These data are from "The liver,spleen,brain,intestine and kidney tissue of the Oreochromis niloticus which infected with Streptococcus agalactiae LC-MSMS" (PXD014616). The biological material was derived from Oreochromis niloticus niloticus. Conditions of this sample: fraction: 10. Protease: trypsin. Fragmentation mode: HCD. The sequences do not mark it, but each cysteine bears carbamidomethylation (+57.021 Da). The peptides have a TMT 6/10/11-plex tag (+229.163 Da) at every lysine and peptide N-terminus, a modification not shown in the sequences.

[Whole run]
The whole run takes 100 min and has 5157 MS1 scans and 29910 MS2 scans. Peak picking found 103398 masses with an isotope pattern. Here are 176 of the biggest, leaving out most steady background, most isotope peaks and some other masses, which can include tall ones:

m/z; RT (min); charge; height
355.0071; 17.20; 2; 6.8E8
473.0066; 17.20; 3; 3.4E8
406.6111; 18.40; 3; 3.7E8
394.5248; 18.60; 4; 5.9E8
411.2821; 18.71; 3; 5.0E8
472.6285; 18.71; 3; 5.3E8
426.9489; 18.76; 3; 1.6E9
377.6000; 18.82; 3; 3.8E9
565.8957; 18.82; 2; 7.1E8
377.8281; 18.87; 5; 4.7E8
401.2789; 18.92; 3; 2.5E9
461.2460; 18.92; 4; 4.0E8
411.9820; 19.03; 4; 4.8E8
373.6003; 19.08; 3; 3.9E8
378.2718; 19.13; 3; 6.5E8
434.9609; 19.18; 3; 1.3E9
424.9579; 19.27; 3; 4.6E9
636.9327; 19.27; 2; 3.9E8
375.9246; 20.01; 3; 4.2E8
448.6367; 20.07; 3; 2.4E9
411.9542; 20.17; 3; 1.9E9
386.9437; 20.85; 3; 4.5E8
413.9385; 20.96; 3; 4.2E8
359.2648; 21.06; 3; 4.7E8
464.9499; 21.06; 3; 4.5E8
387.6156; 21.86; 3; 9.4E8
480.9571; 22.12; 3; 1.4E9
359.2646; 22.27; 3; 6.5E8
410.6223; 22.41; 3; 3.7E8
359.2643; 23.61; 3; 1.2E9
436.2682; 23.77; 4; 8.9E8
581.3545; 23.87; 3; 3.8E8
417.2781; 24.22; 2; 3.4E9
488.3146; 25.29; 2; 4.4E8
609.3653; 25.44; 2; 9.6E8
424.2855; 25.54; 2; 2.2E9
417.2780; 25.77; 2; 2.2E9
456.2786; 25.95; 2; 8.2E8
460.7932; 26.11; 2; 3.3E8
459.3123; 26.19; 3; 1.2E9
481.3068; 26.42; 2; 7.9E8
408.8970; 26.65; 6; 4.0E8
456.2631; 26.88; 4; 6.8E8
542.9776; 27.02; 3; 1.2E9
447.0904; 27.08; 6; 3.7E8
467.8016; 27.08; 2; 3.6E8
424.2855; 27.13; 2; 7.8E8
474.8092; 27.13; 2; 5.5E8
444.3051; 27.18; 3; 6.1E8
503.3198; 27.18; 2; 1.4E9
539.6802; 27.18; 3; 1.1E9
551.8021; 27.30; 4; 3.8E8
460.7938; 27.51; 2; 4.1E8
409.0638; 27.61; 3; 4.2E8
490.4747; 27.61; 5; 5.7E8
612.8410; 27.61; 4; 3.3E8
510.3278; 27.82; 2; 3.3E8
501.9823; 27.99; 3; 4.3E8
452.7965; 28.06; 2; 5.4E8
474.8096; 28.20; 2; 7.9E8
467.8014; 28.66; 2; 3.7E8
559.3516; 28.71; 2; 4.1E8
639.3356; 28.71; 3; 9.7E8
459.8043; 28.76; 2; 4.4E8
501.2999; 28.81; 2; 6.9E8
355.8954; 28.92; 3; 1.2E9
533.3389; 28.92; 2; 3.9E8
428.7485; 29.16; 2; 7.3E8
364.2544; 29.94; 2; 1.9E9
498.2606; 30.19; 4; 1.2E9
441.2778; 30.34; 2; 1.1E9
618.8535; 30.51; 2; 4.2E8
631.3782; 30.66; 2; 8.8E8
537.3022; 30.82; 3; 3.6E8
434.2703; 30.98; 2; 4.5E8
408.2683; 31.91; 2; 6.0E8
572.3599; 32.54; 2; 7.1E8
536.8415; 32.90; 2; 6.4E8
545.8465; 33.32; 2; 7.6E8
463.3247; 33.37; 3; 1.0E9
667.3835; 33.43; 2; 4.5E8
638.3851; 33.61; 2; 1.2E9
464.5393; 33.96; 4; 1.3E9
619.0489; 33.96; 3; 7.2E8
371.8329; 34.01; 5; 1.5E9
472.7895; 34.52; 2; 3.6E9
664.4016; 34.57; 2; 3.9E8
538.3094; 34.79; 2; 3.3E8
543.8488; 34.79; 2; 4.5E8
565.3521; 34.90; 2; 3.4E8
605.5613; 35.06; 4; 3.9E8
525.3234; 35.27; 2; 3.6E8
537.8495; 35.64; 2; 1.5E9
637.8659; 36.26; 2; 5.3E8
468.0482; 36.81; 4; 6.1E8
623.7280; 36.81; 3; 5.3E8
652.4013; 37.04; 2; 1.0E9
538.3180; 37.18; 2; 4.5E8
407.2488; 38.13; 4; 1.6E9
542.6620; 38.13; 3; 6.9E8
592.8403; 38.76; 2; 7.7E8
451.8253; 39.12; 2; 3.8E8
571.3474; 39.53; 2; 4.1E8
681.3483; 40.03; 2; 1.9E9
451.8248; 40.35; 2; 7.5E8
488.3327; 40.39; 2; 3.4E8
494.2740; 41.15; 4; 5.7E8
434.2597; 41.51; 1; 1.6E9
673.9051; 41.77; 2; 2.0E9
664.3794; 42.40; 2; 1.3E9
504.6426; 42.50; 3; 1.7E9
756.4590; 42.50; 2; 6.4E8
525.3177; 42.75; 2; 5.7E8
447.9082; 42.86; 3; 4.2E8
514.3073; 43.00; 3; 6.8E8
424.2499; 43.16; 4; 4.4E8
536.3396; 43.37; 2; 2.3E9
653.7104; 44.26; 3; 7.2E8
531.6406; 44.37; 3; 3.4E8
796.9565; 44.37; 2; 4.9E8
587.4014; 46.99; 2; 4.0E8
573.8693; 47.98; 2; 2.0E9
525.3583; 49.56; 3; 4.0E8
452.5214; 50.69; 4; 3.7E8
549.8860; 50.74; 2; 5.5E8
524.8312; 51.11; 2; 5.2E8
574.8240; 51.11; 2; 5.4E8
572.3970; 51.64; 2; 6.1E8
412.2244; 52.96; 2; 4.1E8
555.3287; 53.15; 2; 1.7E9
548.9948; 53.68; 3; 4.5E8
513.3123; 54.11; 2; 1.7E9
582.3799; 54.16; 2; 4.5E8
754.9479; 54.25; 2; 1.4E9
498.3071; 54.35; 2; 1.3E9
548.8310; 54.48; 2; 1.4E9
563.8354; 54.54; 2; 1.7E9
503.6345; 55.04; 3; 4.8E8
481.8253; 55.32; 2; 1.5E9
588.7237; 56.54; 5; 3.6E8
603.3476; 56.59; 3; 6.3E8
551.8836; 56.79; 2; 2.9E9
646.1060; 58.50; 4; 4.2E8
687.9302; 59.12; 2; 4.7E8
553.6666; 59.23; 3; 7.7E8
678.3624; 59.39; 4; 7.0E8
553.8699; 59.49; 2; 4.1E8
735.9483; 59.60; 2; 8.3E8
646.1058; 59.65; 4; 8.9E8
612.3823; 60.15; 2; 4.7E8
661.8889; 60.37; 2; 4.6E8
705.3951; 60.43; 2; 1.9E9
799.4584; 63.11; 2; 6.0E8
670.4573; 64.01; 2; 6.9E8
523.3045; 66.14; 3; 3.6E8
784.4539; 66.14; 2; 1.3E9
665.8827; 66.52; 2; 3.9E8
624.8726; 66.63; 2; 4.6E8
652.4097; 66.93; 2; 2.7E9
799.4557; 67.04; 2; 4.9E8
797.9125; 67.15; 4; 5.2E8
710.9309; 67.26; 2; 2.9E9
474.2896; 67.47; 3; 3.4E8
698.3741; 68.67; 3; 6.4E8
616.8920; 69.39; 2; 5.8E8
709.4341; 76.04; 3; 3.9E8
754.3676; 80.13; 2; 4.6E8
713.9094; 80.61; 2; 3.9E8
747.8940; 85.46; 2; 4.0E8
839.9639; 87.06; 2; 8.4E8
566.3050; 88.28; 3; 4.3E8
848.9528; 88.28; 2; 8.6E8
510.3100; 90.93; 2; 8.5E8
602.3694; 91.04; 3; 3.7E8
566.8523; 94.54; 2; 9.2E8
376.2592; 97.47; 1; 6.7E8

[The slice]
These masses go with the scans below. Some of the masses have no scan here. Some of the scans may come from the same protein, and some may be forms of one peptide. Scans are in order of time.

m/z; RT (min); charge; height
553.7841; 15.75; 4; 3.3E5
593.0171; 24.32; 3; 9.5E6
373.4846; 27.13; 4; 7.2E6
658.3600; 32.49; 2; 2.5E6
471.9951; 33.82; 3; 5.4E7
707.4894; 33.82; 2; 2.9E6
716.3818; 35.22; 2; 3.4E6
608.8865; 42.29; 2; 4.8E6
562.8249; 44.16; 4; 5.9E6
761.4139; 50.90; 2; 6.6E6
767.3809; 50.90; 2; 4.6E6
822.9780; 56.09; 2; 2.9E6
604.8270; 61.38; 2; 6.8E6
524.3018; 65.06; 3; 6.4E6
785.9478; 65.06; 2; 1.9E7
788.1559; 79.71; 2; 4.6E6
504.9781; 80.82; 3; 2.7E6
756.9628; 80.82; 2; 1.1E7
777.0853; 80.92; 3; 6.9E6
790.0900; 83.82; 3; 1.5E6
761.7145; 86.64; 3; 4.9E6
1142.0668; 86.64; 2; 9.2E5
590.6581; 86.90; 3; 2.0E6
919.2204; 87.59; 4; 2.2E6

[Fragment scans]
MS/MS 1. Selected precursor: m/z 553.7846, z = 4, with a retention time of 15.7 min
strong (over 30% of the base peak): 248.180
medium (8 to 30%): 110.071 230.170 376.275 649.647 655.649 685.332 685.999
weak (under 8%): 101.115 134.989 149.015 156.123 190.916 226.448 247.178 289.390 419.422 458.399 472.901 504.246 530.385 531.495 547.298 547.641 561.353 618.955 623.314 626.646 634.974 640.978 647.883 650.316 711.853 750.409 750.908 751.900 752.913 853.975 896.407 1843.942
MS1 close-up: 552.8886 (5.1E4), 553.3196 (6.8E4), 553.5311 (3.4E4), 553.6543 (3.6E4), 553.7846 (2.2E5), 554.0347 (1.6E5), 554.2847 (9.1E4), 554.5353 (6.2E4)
Fragment matches: no ion series assigned
Peptide candidates: unidentified

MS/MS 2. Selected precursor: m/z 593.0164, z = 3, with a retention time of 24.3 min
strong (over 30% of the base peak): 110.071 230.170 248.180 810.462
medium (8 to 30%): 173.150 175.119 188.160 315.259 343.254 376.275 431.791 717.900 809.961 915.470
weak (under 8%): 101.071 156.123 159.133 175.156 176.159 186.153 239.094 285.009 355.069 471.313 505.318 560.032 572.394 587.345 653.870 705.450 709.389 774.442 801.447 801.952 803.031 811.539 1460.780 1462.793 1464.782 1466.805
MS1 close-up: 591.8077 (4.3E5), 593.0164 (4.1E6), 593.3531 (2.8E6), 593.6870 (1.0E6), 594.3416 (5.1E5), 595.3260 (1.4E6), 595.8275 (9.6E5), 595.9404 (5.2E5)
Fragment matches: 376.275 = y1 +K, 505.318 = y2 +E, 431.791 = y3++ +K, 653.870 = y7++, 717.900 = y8++ +Q, 343.254 = b1 +I, 471.313 = b2 +Q, 915.470 = b6, 709.389 = y8-NH3++, 315.259 = a1, 587.345 = precursor-NH3+++, 101.071 = imm. Q, 230.170 = intact tag
Peptide candidates: {"IQSQNDKEK": "99%"}
Source protein: Leucine--tRNA ligase, cytoplasmic (LARS1, A0A669DDJ5)

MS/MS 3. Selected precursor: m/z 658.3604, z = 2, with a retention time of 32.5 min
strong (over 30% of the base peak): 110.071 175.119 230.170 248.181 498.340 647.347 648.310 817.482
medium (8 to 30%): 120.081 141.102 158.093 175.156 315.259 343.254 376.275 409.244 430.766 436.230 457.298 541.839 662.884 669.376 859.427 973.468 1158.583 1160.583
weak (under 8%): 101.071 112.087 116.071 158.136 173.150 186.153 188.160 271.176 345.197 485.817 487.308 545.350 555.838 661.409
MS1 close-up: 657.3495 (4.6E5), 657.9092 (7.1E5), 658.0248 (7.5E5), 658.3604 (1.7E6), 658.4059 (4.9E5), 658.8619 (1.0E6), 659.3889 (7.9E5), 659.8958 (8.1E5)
Fragment matches: 175.119 = y1 +R, 647.347 = y6, 859.427 = y8 +PD, 973.468 = y9 +N, 343.254 = b1 +I, 457.298 = b2 +N, 669.376 = b4 +PD, 158.093 = y1-NH3, 271.176 = y2-NH3, 315.259 = a1, 101.071 = imm. Q, 112.087 = imm. R-NH3, 230.170 = intact tag
Peptide candidates: {"INPDGSQSIR": "90%"}
Source protein: Canopy FGF signaling regulator 2 (cnpy2, A0A669CHG9)

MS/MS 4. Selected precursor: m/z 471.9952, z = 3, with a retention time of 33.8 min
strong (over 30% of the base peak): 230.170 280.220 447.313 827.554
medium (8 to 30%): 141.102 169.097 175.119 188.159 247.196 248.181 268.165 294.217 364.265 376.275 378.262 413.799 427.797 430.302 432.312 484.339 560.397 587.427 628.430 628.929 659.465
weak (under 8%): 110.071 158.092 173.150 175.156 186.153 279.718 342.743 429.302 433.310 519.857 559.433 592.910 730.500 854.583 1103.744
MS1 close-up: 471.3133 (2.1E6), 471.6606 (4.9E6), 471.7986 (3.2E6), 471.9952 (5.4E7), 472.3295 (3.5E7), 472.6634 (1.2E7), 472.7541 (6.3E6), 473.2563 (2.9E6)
Fragment matches: 376.275 = y1 +K, 447.313 = y2 +A, 560.397 = y3 +I, 659.465 = y4 +V, 730.500 = y5 +A, 827.554 = y6 +P, 587.427 = b1 +K, 294.217 = b1++, 342.743 = b2++ +P, 378.262 = b3++ +A, 854.583 = b4 +V, 427.797 = b4++, 484.339 = b5++ +I, 519.857 = b6++ +A, 429.302 = y2-H2O, 559.433 = a1, 268.165 = internal PAV, 230.170 = intact tag
Peptide candidates: {"KPAVIAK": "99%"}
Source protein: Elongation factor 1-beta (EEF1B2, I3KM89)

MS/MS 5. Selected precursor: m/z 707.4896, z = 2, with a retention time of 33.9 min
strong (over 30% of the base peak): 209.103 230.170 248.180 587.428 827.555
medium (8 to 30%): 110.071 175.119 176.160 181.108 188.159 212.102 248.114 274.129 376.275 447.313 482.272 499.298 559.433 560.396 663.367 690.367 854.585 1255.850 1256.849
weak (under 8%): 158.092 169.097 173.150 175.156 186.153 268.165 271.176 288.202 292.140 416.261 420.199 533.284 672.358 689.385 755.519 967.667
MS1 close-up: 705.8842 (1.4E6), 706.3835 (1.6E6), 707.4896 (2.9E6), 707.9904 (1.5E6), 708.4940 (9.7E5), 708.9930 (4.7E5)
The same neutral mass as scan 4, at another charge and at about the same time. Recurring here: that scan's b1, b4, y1, y2, y3 and y6.
Fragment matches: 376.275 = y1 +K, 447.313 = y2 +A, 560.396 = y3 +I, 827.555 = y6 +PAV, 587.428 = b1 +K, 755.519 = b3 +PA, 854.585 = b4 +V, 967.667 = b5 +I, 559.433 = a1, 268.165 = internal PAV, 230.170 = intact tag
Peptide candidates: {"KPAVIAK": "95%"}
Source protein: Elongation factor 1-beta (EEF1B2, I3KM89)

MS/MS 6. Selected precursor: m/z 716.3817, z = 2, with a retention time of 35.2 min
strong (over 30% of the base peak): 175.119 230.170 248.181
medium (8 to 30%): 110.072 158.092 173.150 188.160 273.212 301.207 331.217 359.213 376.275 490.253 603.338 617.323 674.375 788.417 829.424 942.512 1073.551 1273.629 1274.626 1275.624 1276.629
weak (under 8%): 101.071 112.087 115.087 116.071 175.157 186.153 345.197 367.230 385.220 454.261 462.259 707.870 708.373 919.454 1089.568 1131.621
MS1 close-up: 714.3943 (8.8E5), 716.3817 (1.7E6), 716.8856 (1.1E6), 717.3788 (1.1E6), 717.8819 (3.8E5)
Fragment matches: 175.119 = y1 +R, 829.424 = y7, 942.512 = y8 +I, 1073.551 = y9 +M, 359.213 = b1 +E, 490.253 = b2 +M, 603.338 = b3 +I, 674.375 = b4 +A, 788.417 = b5 +N, 158.092 = y1-NH3, 385.220 = y3-NH3, 331.217 = a1, 462.259 = a2, 707.870 = precursor-NH3++, 101.071 = imm. Q, 112.087 = imm. R-NH3, 230.170 = intact tag, 708.373 = precursor-NH3++ isotope
Peptide candidates: {"EMIANQNNLR": "99%"}
Source protein: Leucine--tRNA ligase, cytoplasmic (LARS1, A0A669DDJ5)

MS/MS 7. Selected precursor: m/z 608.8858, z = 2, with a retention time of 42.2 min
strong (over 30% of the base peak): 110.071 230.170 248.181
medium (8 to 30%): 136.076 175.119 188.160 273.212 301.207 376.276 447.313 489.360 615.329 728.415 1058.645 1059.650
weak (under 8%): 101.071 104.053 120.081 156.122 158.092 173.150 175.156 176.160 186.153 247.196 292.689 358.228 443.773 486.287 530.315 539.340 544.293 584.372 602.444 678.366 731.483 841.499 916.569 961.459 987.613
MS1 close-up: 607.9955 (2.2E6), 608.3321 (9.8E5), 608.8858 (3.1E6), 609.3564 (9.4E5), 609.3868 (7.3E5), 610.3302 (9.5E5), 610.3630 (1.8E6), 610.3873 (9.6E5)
Fragment matches: 376.276 = y1 +K, 489.360 = y2 +L, 602.444 = y3 +L, 731.483 = y4 +E, 916.569 = y6 +GQ, 301.207 = b1 +A, 358.228 = b2 +G, 486.287 = b3 +Q, 615.329 = b4 +E, 728.415 = b5 +L, 841.499 = b6 +L, 273.212 = a1, 101.071 = imm. Q, 230.170 = intact tag
Peptide candidates: {"AGQELLK": "85%"}
Source protein: Ribokinase (RBKS, A0A669DP29)

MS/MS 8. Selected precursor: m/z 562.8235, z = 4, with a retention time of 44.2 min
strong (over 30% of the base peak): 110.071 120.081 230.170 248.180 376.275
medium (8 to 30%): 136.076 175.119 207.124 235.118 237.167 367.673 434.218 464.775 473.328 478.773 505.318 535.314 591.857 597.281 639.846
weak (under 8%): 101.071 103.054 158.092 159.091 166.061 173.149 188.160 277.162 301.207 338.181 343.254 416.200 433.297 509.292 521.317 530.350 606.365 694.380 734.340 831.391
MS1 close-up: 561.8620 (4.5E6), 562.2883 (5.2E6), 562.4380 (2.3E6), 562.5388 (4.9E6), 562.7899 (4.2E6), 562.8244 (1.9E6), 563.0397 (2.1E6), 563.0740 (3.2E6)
Fragment matches: no ion series assigned
Peptide candidates: no reliable match

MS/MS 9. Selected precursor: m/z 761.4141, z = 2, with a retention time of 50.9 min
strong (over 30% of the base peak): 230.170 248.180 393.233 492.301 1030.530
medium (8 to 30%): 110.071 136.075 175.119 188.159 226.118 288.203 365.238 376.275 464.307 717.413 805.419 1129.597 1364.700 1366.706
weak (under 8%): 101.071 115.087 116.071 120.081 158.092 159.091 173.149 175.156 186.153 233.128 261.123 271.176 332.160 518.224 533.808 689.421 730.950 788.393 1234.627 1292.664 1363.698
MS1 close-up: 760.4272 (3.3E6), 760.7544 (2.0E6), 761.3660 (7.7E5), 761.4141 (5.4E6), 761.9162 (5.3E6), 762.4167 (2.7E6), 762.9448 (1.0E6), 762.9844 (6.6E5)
Fragment matches: 175.119 = y1 +R, 288.203 = y2 +I, 805.419 = y7, 1030.530 = y9 +PQ, 1129.597 = y10 +V, 393.233 = b1 +Y, 492.301 = b2 +V, 717.413 = b4 +PQ, 1234.627 = b9, 158.092 = y1-NH3, 271.176 = y2-NH3, 788.393 = y7-NH3, 365.238 = a1, 464.307 = a2, 689.421 = a4, 226.118 = internal PQ, 233.128 = internal PY-CO, 261.123 = internal PY, 332.160 = internal PYA, 518.224 = internal PYAGE, 101.071 = imm. Q, 136.075 = imm. Y, 230.170 = intact tag
Peptide candidates: {"YVPQPYAGEIR": "99%"}
Source protein: N-acylethanolamine-hydrolyzing acid amidase (NAAA, A0A669F8C8)

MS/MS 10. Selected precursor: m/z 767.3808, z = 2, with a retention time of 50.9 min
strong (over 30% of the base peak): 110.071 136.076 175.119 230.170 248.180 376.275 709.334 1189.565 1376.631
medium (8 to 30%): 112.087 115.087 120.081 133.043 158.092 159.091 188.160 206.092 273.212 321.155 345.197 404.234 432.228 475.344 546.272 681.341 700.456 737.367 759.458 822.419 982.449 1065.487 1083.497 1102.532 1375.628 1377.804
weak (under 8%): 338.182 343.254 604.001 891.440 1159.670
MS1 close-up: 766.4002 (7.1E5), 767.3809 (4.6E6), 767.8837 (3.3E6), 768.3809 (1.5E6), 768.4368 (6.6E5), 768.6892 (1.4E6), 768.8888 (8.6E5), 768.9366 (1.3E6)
Fragment matches: 175.119 = y1 +R, 338.182 = y2 +Y, 1102.532 = y9, 1189.565 = y10 +S, 345.197 = b1 +D, 432.228 = b2 +S, 546.272 = b4 +GG, 709.334 = b5 +Y, 822.419 = b6 +I, 982.449 = b7 +C, 1083.497 = b8 +T, 158.092 = y1-NH3, 321.155 = y2-NH3, 1065.487 = b8-H2O, 404.234 = a2, 681.341 = a5, 112.087 = imm. R-NH3, 133.043 = imm. C(cam), 136.076 = imm. Y, 230.170 = intact tag
Peptide candidates: {"DSGGYICTIYR": "99%"}
Source protein: Ig-like domain-containing protein (A0A669CS09)

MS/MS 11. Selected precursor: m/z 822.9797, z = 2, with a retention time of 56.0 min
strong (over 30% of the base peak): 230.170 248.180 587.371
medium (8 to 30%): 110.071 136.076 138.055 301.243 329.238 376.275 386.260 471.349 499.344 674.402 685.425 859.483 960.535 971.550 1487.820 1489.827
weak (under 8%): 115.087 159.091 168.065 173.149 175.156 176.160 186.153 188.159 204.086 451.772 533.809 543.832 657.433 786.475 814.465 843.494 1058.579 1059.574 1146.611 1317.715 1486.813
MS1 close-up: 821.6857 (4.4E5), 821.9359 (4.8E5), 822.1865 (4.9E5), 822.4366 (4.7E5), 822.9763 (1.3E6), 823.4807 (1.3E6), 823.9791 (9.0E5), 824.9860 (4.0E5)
Fragment matches: 376.275 = y1 +K, 587.371 = y3 +PN, 674.402 = y4 +S, 859.483 = y6 +GQ, 960.535 = y7 +T, 1146.611 = y8 +W, 329.238 = b1 +V, 386.260 = b2 +G, 499.344 = b3 +L, 685.425 = b4 +W, 786.475 = b5 +T, 843.494 = b6 +G, 971.550 = b7 +Q, 1058.579 = b8 +S, 301.243 = a1, 471.349 = a3, 814.465 = precursor-NH3++, 159.091 = imm. W, 230.170 = intact tag, 1059.574 = b8 isotope
Peptide candidates: {"VGLWTGQSPNK": "99%"}
Source protein: N-acylethanolamine-hydrolyzing acid amidase (NAAA, A0A669F8C8)

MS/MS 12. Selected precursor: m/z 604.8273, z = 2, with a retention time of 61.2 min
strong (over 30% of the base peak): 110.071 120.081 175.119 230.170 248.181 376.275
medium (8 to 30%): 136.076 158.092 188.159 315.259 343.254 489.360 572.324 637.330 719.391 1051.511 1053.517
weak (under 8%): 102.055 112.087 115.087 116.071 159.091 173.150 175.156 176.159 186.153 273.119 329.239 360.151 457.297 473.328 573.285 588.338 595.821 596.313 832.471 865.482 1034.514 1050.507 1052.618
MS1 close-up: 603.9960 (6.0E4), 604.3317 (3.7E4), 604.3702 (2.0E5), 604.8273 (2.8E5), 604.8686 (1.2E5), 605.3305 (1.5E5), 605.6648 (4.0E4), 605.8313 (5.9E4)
Fragment matches: 175.119 = y1 +R, 637.330 = y5, 343.254 = b1 +L, 457.297 = b2 +N, 572.324 = b3 +D, 719.391 = b4 +F, 832.471 = b5 +L, 158.092 = y1-NH3, 273.119 = y2-NH3, 360.151 = y3-NH3, 315.259 = a1, 595.821 = precursor-H2O++, 596.313 = precursor-NH3++, 112.087 = imm. R-NH3, 120.081 = imm. F, 230.170 = intact tag
Peptide candidates: {"LNDFLSDR": "99%"}
Source protein: Elongation factor 1-beta (EEF1B2, I3KM89)

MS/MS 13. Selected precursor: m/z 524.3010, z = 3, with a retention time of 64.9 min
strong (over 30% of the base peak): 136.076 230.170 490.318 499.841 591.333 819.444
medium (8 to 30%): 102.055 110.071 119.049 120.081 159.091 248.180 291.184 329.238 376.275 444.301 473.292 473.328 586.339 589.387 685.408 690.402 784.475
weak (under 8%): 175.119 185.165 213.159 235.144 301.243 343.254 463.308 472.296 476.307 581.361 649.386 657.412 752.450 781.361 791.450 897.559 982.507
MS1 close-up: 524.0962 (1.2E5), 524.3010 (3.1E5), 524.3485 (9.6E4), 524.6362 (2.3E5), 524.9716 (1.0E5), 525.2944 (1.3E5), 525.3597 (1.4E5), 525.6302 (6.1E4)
Fragment matches: 376.275 = y1 +K, 490.318 = y2 +N, 589.387 = y3 +V, 752.450 = y4 +Y, 329.238 = b1 +V, 476.307 = b2 +F, 591.333 = b3 +D, 690.402 = b4 +V, 819.444 = b5 +E, 982.507 = b6 +Y, 473.292 = y2-NH3, 301.243 = a1, 791.450 = a5, 102.055 = imm. E, 120.081 = imm. F, 136.076 = imm. Y, 230.170 = intact tag
Peptide candidates: {"VFDVEYVNK": "99%"}
Source protein: N-acylethanolamine-hydrolyzing acid amidase (NAAA, A0A669F8C8)
Likely co-fragmented peptide: LENVVLVVPAKPK/4 at m/z 524.10, with 472.296 = b2, 473.328 = y2, 586.339 = b3, 685.408 = b4, 784.475 = b5, 897.559 = b6

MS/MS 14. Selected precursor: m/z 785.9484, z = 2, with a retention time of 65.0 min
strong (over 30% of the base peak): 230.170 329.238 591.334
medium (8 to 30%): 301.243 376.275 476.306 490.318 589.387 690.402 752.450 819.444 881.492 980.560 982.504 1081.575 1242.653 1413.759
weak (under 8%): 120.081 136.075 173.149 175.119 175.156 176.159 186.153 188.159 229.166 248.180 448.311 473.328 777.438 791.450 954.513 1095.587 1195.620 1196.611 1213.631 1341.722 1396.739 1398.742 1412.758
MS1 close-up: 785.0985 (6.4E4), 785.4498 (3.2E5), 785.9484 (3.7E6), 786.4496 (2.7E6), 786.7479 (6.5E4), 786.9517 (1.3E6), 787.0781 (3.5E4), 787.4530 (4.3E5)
The same neutral mass as scan 13, at another charge and at about the same time. Recurring here: that scan's b3, b4, b5, b6, y1, y2, y3 and y4.
Fragment matches: 376.275 = y1 +K, 490.318 = y2 +N, 589.387 = y3 +V, 752.450 = y4 +Y, 881.492 = y5 +E, 980.560 = y6 +V, 1095.587 = y7 +D, 1242.653 = y8 +F, 329.238 = b1 +V, 476.306 = b2 +F, 591.334 = b3 +D, 690.402 = b4 +V, 819.444 = b5 +E, 982.504 = b6 +Y, 1081.575 = b7 +V, 1195.620 = b8 +N, 301.243 = a1, 448.311 = a2, 791.450 = a5, 954.513 = a6, 777.438 = precursor-NH3++, 120.081 = imm. F, 136.075 = imm. Y, 230.170 = intact tag
Peptide candidates: {"VFDVEYVNK": "99%"}
Source protein: N-acylethanolamine-hydrolyzing acid amidase (NAAA, A0A669F8C8)

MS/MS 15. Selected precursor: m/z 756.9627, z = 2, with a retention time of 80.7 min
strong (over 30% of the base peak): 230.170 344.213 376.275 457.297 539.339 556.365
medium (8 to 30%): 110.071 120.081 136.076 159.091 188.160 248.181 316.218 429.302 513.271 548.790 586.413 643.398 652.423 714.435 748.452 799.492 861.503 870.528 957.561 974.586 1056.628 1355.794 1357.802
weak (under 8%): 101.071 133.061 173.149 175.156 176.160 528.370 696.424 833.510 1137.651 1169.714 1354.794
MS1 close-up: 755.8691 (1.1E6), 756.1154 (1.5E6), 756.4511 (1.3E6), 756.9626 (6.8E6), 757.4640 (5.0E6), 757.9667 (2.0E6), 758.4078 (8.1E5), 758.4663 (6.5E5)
Fragment matches: 376.275 = y1 +K, 539.339 = y2 +Y, 652.423 = y3 +L, 799.492 = y4 +F, 870.528 = y5 +A, 957.561 = y6 +S, 1056.628 = y7 +V, 1169.714 = y8 +I, 344.213 = b1 +N, 457.297 = b2 +I, 556.365 = b3 +V, 643.398 = b4 +S, 714.435 = b5 +A, 861.503 = b6 +F, 974.586 = b7 +L, 1137.651 = b8 +Y, 696.424 = b5-H2O, 316.218 = a1, 429.302 = a2, 528.370 = a3, 833.510 = a6, 748.452 = precursor-NH3++, 120.081 = imm. F, 136.076 = imm. Y, 230.170 = intact tag
Peptide candidates: {"NIVSAFLYK": "99%"}
Source protein: N-acylethanolamine-hydrolyzing acid amidase (NAAA, A0A669F8C8)

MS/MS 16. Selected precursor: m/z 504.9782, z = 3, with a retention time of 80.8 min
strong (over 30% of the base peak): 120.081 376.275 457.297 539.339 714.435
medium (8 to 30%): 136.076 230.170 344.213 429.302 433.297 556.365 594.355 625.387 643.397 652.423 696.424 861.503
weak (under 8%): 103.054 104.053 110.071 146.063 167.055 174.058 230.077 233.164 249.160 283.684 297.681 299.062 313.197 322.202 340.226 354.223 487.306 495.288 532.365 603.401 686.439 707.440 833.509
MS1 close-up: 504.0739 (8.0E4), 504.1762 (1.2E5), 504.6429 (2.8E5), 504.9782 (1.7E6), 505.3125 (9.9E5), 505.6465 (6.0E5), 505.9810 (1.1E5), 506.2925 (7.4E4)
Same neutral mass as scan 15, at another charge and at about the same time. Shared peaks include scan 15's b2, b3, b4, b5, b6, y1, y2 and y3.
Fragment matches: 376.275 = y1 +K, 539.339 = y2 +Y, 652.423 = y3 +L, 344.213 = b1 +N, 457.297 = b2 +I, 556.365 = b3 +V, 643.397 = b4 +S, 714.435 = b5 +A, 861.503 = b6 +F, 625.387 = b4-H2O, 696.424 = b5-H2O, 429.302 = a2, 686.439 = a5, 833.509 = a6, 120.081 = imm. F, 136.076 = imm. Y, 230.170 = intact tag
Peptide candidates: {"NIVSAFLYK": "99%"}
Source protein: N-acylethanolamine-hydrolyzing acid amidase (NAAA, A0A669F8C8)

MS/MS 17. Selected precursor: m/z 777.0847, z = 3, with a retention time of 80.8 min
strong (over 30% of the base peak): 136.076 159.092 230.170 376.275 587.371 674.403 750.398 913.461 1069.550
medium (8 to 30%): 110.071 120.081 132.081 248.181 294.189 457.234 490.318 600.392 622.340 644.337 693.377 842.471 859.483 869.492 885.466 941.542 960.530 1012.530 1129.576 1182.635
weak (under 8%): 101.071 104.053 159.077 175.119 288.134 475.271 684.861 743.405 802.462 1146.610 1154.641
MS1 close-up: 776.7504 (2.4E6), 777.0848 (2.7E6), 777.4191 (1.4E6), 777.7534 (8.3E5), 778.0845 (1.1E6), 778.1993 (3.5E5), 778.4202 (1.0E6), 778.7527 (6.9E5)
Fragment matches: 376.275 = y1 +K, 490.318 = y2 +N, 587.371 = y3 +P, 294.189 = y3++, 674.403 = y4 +S, 802.462 = y5 +Q, 859.483 = y6 +G, 960.530 = y7 +T, 1146.610 = y8 +W, 475.271 = b3 +GTS, 622.340 = b4 +F, 693.377 = b5 +A, 750.398 = b6 +G, 913.461 = b7 +Y, 1012.530 = b8 +V, 1069.550 = b9 +G, 1182.635 = b10 +L, 1129.576 = y8-NH3, 885.466 = a7, 1154.641 = a10, 159.077 = internal TG, 288.134 = internal WT, 101.071 = imm. Q, 120.081 = imm. F, 136.076 = imm. Y, 159.092 = imm. W, 230.170 = intact tag
Peptide candidates: {"GTSFAGYVGLWTGQSPNK via the M+1 peak": "99%"}
Source protein: N-acylethanolamine-hydrolyzing acid amidase (NAAA, A0A669F8C8)

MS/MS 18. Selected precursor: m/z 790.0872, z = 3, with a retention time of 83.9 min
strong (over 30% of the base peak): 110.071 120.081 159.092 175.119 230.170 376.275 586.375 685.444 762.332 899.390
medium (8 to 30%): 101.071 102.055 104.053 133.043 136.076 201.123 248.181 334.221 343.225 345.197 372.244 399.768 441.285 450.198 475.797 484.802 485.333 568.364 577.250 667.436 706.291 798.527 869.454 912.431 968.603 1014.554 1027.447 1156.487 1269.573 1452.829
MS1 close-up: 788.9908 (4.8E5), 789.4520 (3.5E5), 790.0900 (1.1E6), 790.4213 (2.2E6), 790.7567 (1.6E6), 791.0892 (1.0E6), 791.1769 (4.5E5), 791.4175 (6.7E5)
Fragment matches: 175.119 = y1 +R, 577.250 = y5, 762.332 = y7 +GQ, 899.390 = y8 +H, 450.198 = y8++, 1027.447 = y9 +Q, 1156.487 = y10 +E, 1269.573 = y11 +L, 372.244 = b2 +AA, 485.333 = b3 +L, 586.375 = b4 +T, 685.444 = b5 +V, 798.527 = b6 +I, 568.364 = b4-H2O, 667.436 = b5-H2O, 968.603 = b8-H2O, 201.123 = internal TV, 101.071 = imm. Q, 102.055 = imm. E, 110.071 = imm. H, 133.043 = imm. C(cam), 230.170 = intact tag
Peptide candidates: {"AALTVITSLLEQHGQGGQCR": "99%"}
Source protein: Secernin-2 (SCRN2, I3J5E6)

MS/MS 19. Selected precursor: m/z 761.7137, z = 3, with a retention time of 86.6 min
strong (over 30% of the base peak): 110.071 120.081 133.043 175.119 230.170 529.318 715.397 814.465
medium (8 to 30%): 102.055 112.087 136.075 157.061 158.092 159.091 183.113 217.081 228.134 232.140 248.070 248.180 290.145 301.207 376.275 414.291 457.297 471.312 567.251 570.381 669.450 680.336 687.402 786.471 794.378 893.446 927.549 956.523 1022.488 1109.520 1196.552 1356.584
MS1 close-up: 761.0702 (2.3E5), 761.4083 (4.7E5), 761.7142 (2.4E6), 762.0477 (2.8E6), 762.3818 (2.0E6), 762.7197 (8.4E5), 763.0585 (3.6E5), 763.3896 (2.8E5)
Fragment matches: 175.119 = y1 +R, 290.145 = y2 +D, 567.251 = y4 +NY, 680.336 = y5 +L, 794.378 = y6 +N, 893.446 = y7 +V, 1022.488 = y8 +E, 1109.520 = y9 +S, 1196.552 = y10 +S, 1356.584 = y11 +C, 301.207 = b1 +A, 414.291 = b2 +L, 529.318 = b3 +D, 715.397 = b4 +W, 814.465 = b5 +V, 927.549 = b6 +I, 158.092 = y1-NH3, 687.402 = a4, 786.471 = a5, 217.081 = internal SE, 228.134 = internal NL, 248.070 = internal CS, 102.055 = imm. E, 112.087 = imm. R-NH3, 133.043 = imm. C(cam), 136.075 = imm. Y, 159.091 = imm. W, 230.170 = intact tag
Peptide candidates: {"ALDWVICSSEVNLNYDR": "99%"}
Source protein: Carboxypeptidase (ctsa, A0A0F7R2W6)

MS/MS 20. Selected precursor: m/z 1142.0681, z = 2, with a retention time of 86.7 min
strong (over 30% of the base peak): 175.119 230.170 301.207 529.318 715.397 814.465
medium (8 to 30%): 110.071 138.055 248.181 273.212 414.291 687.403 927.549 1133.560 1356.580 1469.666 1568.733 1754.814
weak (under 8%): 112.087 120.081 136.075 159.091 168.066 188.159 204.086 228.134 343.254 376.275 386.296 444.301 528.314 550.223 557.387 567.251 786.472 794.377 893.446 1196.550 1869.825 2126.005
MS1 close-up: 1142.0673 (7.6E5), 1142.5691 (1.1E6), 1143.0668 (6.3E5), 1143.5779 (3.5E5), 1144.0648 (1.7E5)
The same neutral mass as scan 19, at another charge and at about the same time. The peaks in common include that scan's b5, b6, y1, y4, y6, y7, y10 and y11.
Fragment matches: 175.119 = y1 +R, 567.251 = y4 +NYD, 794.377 = y6 +NL, 893.446 = y7 +V, 1196.550 = y10 +SSE, 1356.580 = y11 +C, 1469.666 = y12 +I, 1568.733 = y13 +V, 1754.814 = y14 +W, 1869.825 = y15 +D, 301.207 = b1 +A, 414.291 = b2 +L, 529.318 = b3 +D, 715.397 = b4 +W, 814.465 = b5 +V, 927.549 = b6 +I, 550.223 = y4-NH3, 273.212 = a1, 386.296 = a2, 687.403 = a4, 786.472 = a5, 1133.560 = precursor-NH3++, 228.134 = internal NL, 112.087 = imm. R-NH3, 136.075 = imm. Y, 159.091 = imm. W, 230.170 = intact tag
Peptide candidates: {"ALDWVICSSEVNLNYDR": "99%"}
Source protein: Carboxypeptidase (ctsa, A0A0F7R2W6)

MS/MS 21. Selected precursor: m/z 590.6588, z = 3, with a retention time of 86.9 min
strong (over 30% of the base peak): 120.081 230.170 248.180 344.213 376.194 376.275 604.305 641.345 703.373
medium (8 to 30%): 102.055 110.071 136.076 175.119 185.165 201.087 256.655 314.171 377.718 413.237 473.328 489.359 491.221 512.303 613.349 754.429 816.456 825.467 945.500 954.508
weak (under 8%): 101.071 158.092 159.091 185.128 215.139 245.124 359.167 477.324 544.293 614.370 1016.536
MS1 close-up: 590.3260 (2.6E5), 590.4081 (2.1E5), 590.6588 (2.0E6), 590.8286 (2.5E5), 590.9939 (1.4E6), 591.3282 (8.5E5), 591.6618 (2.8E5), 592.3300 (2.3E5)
Fragment matches: 175.119 = y1 +R, 376.194 = y3 +NS, 491.221 = y4 +D, 604.305 = y5 +L, 703.373 = y6 +V, 816.456 = y7 +L, 945.500 = y8 +E, 1016.536 = y9 +A, 344.213 = b1 +N, 512.303 = b3 +PA, 641.345 = b4 +E, 754.429 = b5 +I, 825.467 = b6 +A, 954.508 = b7 +E, 158.092 = y1-NH3, 245.124 = y2-NH3, 359.167 = y3-NH3, 613.349 = a4, 185.128 = internal IA, 201.087 = internal AE, 314.171 = internal AEI, 413.237 = internal AELV, 102.055 = imm. E, 230.170 = intact tag
Peptide candidates: {"NPAEIAELVLDNSR": "99%"}
Source protein: Acidic leucine-rich nuclear phosphoprotein 32 family member (anp32e, I3J811)

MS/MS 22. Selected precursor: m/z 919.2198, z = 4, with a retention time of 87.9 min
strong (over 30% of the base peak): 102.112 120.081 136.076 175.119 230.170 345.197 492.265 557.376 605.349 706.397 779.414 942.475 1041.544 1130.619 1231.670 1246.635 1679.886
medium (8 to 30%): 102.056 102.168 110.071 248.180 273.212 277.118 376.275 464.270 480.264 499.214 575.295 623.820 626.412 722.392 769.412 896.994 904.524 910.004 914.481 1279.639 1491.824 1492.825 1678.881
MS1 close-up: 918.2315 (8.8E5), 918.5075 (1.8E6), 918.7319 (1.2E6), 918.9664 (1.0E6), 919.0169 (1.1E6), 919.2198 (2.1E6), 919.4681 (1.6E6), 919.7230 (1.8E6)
Fragment matches: 175.119 = y1 +R, 769.412 = y6, 575.295 = y10++, 1246.635 = y11 +P, 623.820 = y11++, 480.264 = b2 +SY, 722.392 = b4 +IE, 779.414 = b5 +G, 942.475 = b6 +Y, 1041.544 = b7 +V, 914.481 = a6, 499.214 = internal PSQAD, 102.056 = imm. E, 110.071 = imm. H, 120.081 = imm. F, 136.076 = imm. Y, 230.170 = intact tag
Peptide candidates: {"SYIEGYVPSQADVAVFEAISAPPPADLCHALR via the M+1 peak": "90%"}
Source protein: Elongation factor 1-beta (EEF1B2, I3KM89)

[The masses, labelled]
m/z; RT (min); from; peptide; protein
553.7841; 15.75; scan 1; unknown; -
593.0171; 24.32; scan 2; IQSQNDKEK; LARS1
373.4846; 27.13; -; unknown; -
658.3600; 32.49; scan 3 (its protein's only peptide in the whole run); INPDGSQSIR; cnpy2 (rests on one peptide)
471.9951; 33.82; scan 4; KPAVIAK; EEF1B2
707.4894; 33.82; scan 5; KPAVIAK; EEF1B2
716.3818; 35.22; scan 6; EMIANQNNLR; LARS1
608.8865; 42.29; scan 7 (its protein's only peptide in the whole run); AGQELLK; RBKS (rests on one peptide)
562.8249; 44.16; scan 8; unknown; -
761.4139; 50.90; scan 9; YVPQPYAGEIR; NAAA
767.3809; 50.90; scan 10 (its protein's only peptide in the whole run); DSGGYICTIYR; Ig-like domain-containing protein (A0A669CS09) (rests on one peptide)
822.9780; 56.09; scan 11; VGLWTGQSPNK; NAAA
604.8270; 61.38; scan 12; LNDFLSDR; EEF1B2
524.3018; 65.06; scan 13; VFDVEYVNK; NAAA
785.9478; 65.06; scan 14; VFDVEYVNK; NAAA
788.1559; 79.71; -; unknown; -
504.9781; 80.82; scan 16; NIVSAFLYK; NAAA
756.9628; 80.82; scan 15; NIVSAFLYK; NAAA
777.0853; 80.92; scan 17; GTSFAGYVGLWTGQSPNK via the M+1 peak; NAAA
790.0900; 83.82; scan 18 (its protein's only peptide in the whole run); AALTVITSLLEQHGQGGQCR; SCRN2 (rests on one peptide)
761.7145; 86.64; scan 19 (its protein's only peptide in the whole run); ALDWVICSSEVNLNYDR; ctsa (rests on one peptide)
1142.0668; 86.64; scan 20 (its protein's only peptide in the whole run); ALDWVICSSEVNLNYDR; ctsa (rests on one peptide)
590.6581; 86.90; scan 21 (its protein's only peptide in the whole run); NPAEIAELVLDNSR; anp32e (rests on one peptide)
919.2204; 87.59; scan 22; SYIEGYVPSQADVAVFEAISAPPPADLCHALR via the M+1 peak; EEF1B2

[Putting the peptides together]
- Scans 2 and 6: 2 peptides of Leucine--tRNA ligase, cytoplasmic (LARS1, A0A669DDJ5). These scans cover residues 459-467 and 784-793 of its 1184 residues.
- Scans 4, 5, 12 and 22: 3 peptides of Elongation factor 1-beta (EEF1B2, I3KM89). These scans cover residues 15-54 and 135-141 of its 227 residues.
- Scans 9, 11, 13, 14, 15, 16 and 17: 5 peptides of N-acylethanolamine-hydrolyzing acid amidase (NAAA, A0A669F8C8). These scans cover residues 43-51, 79-89, 159-176 and 195-203 of its 353 residues.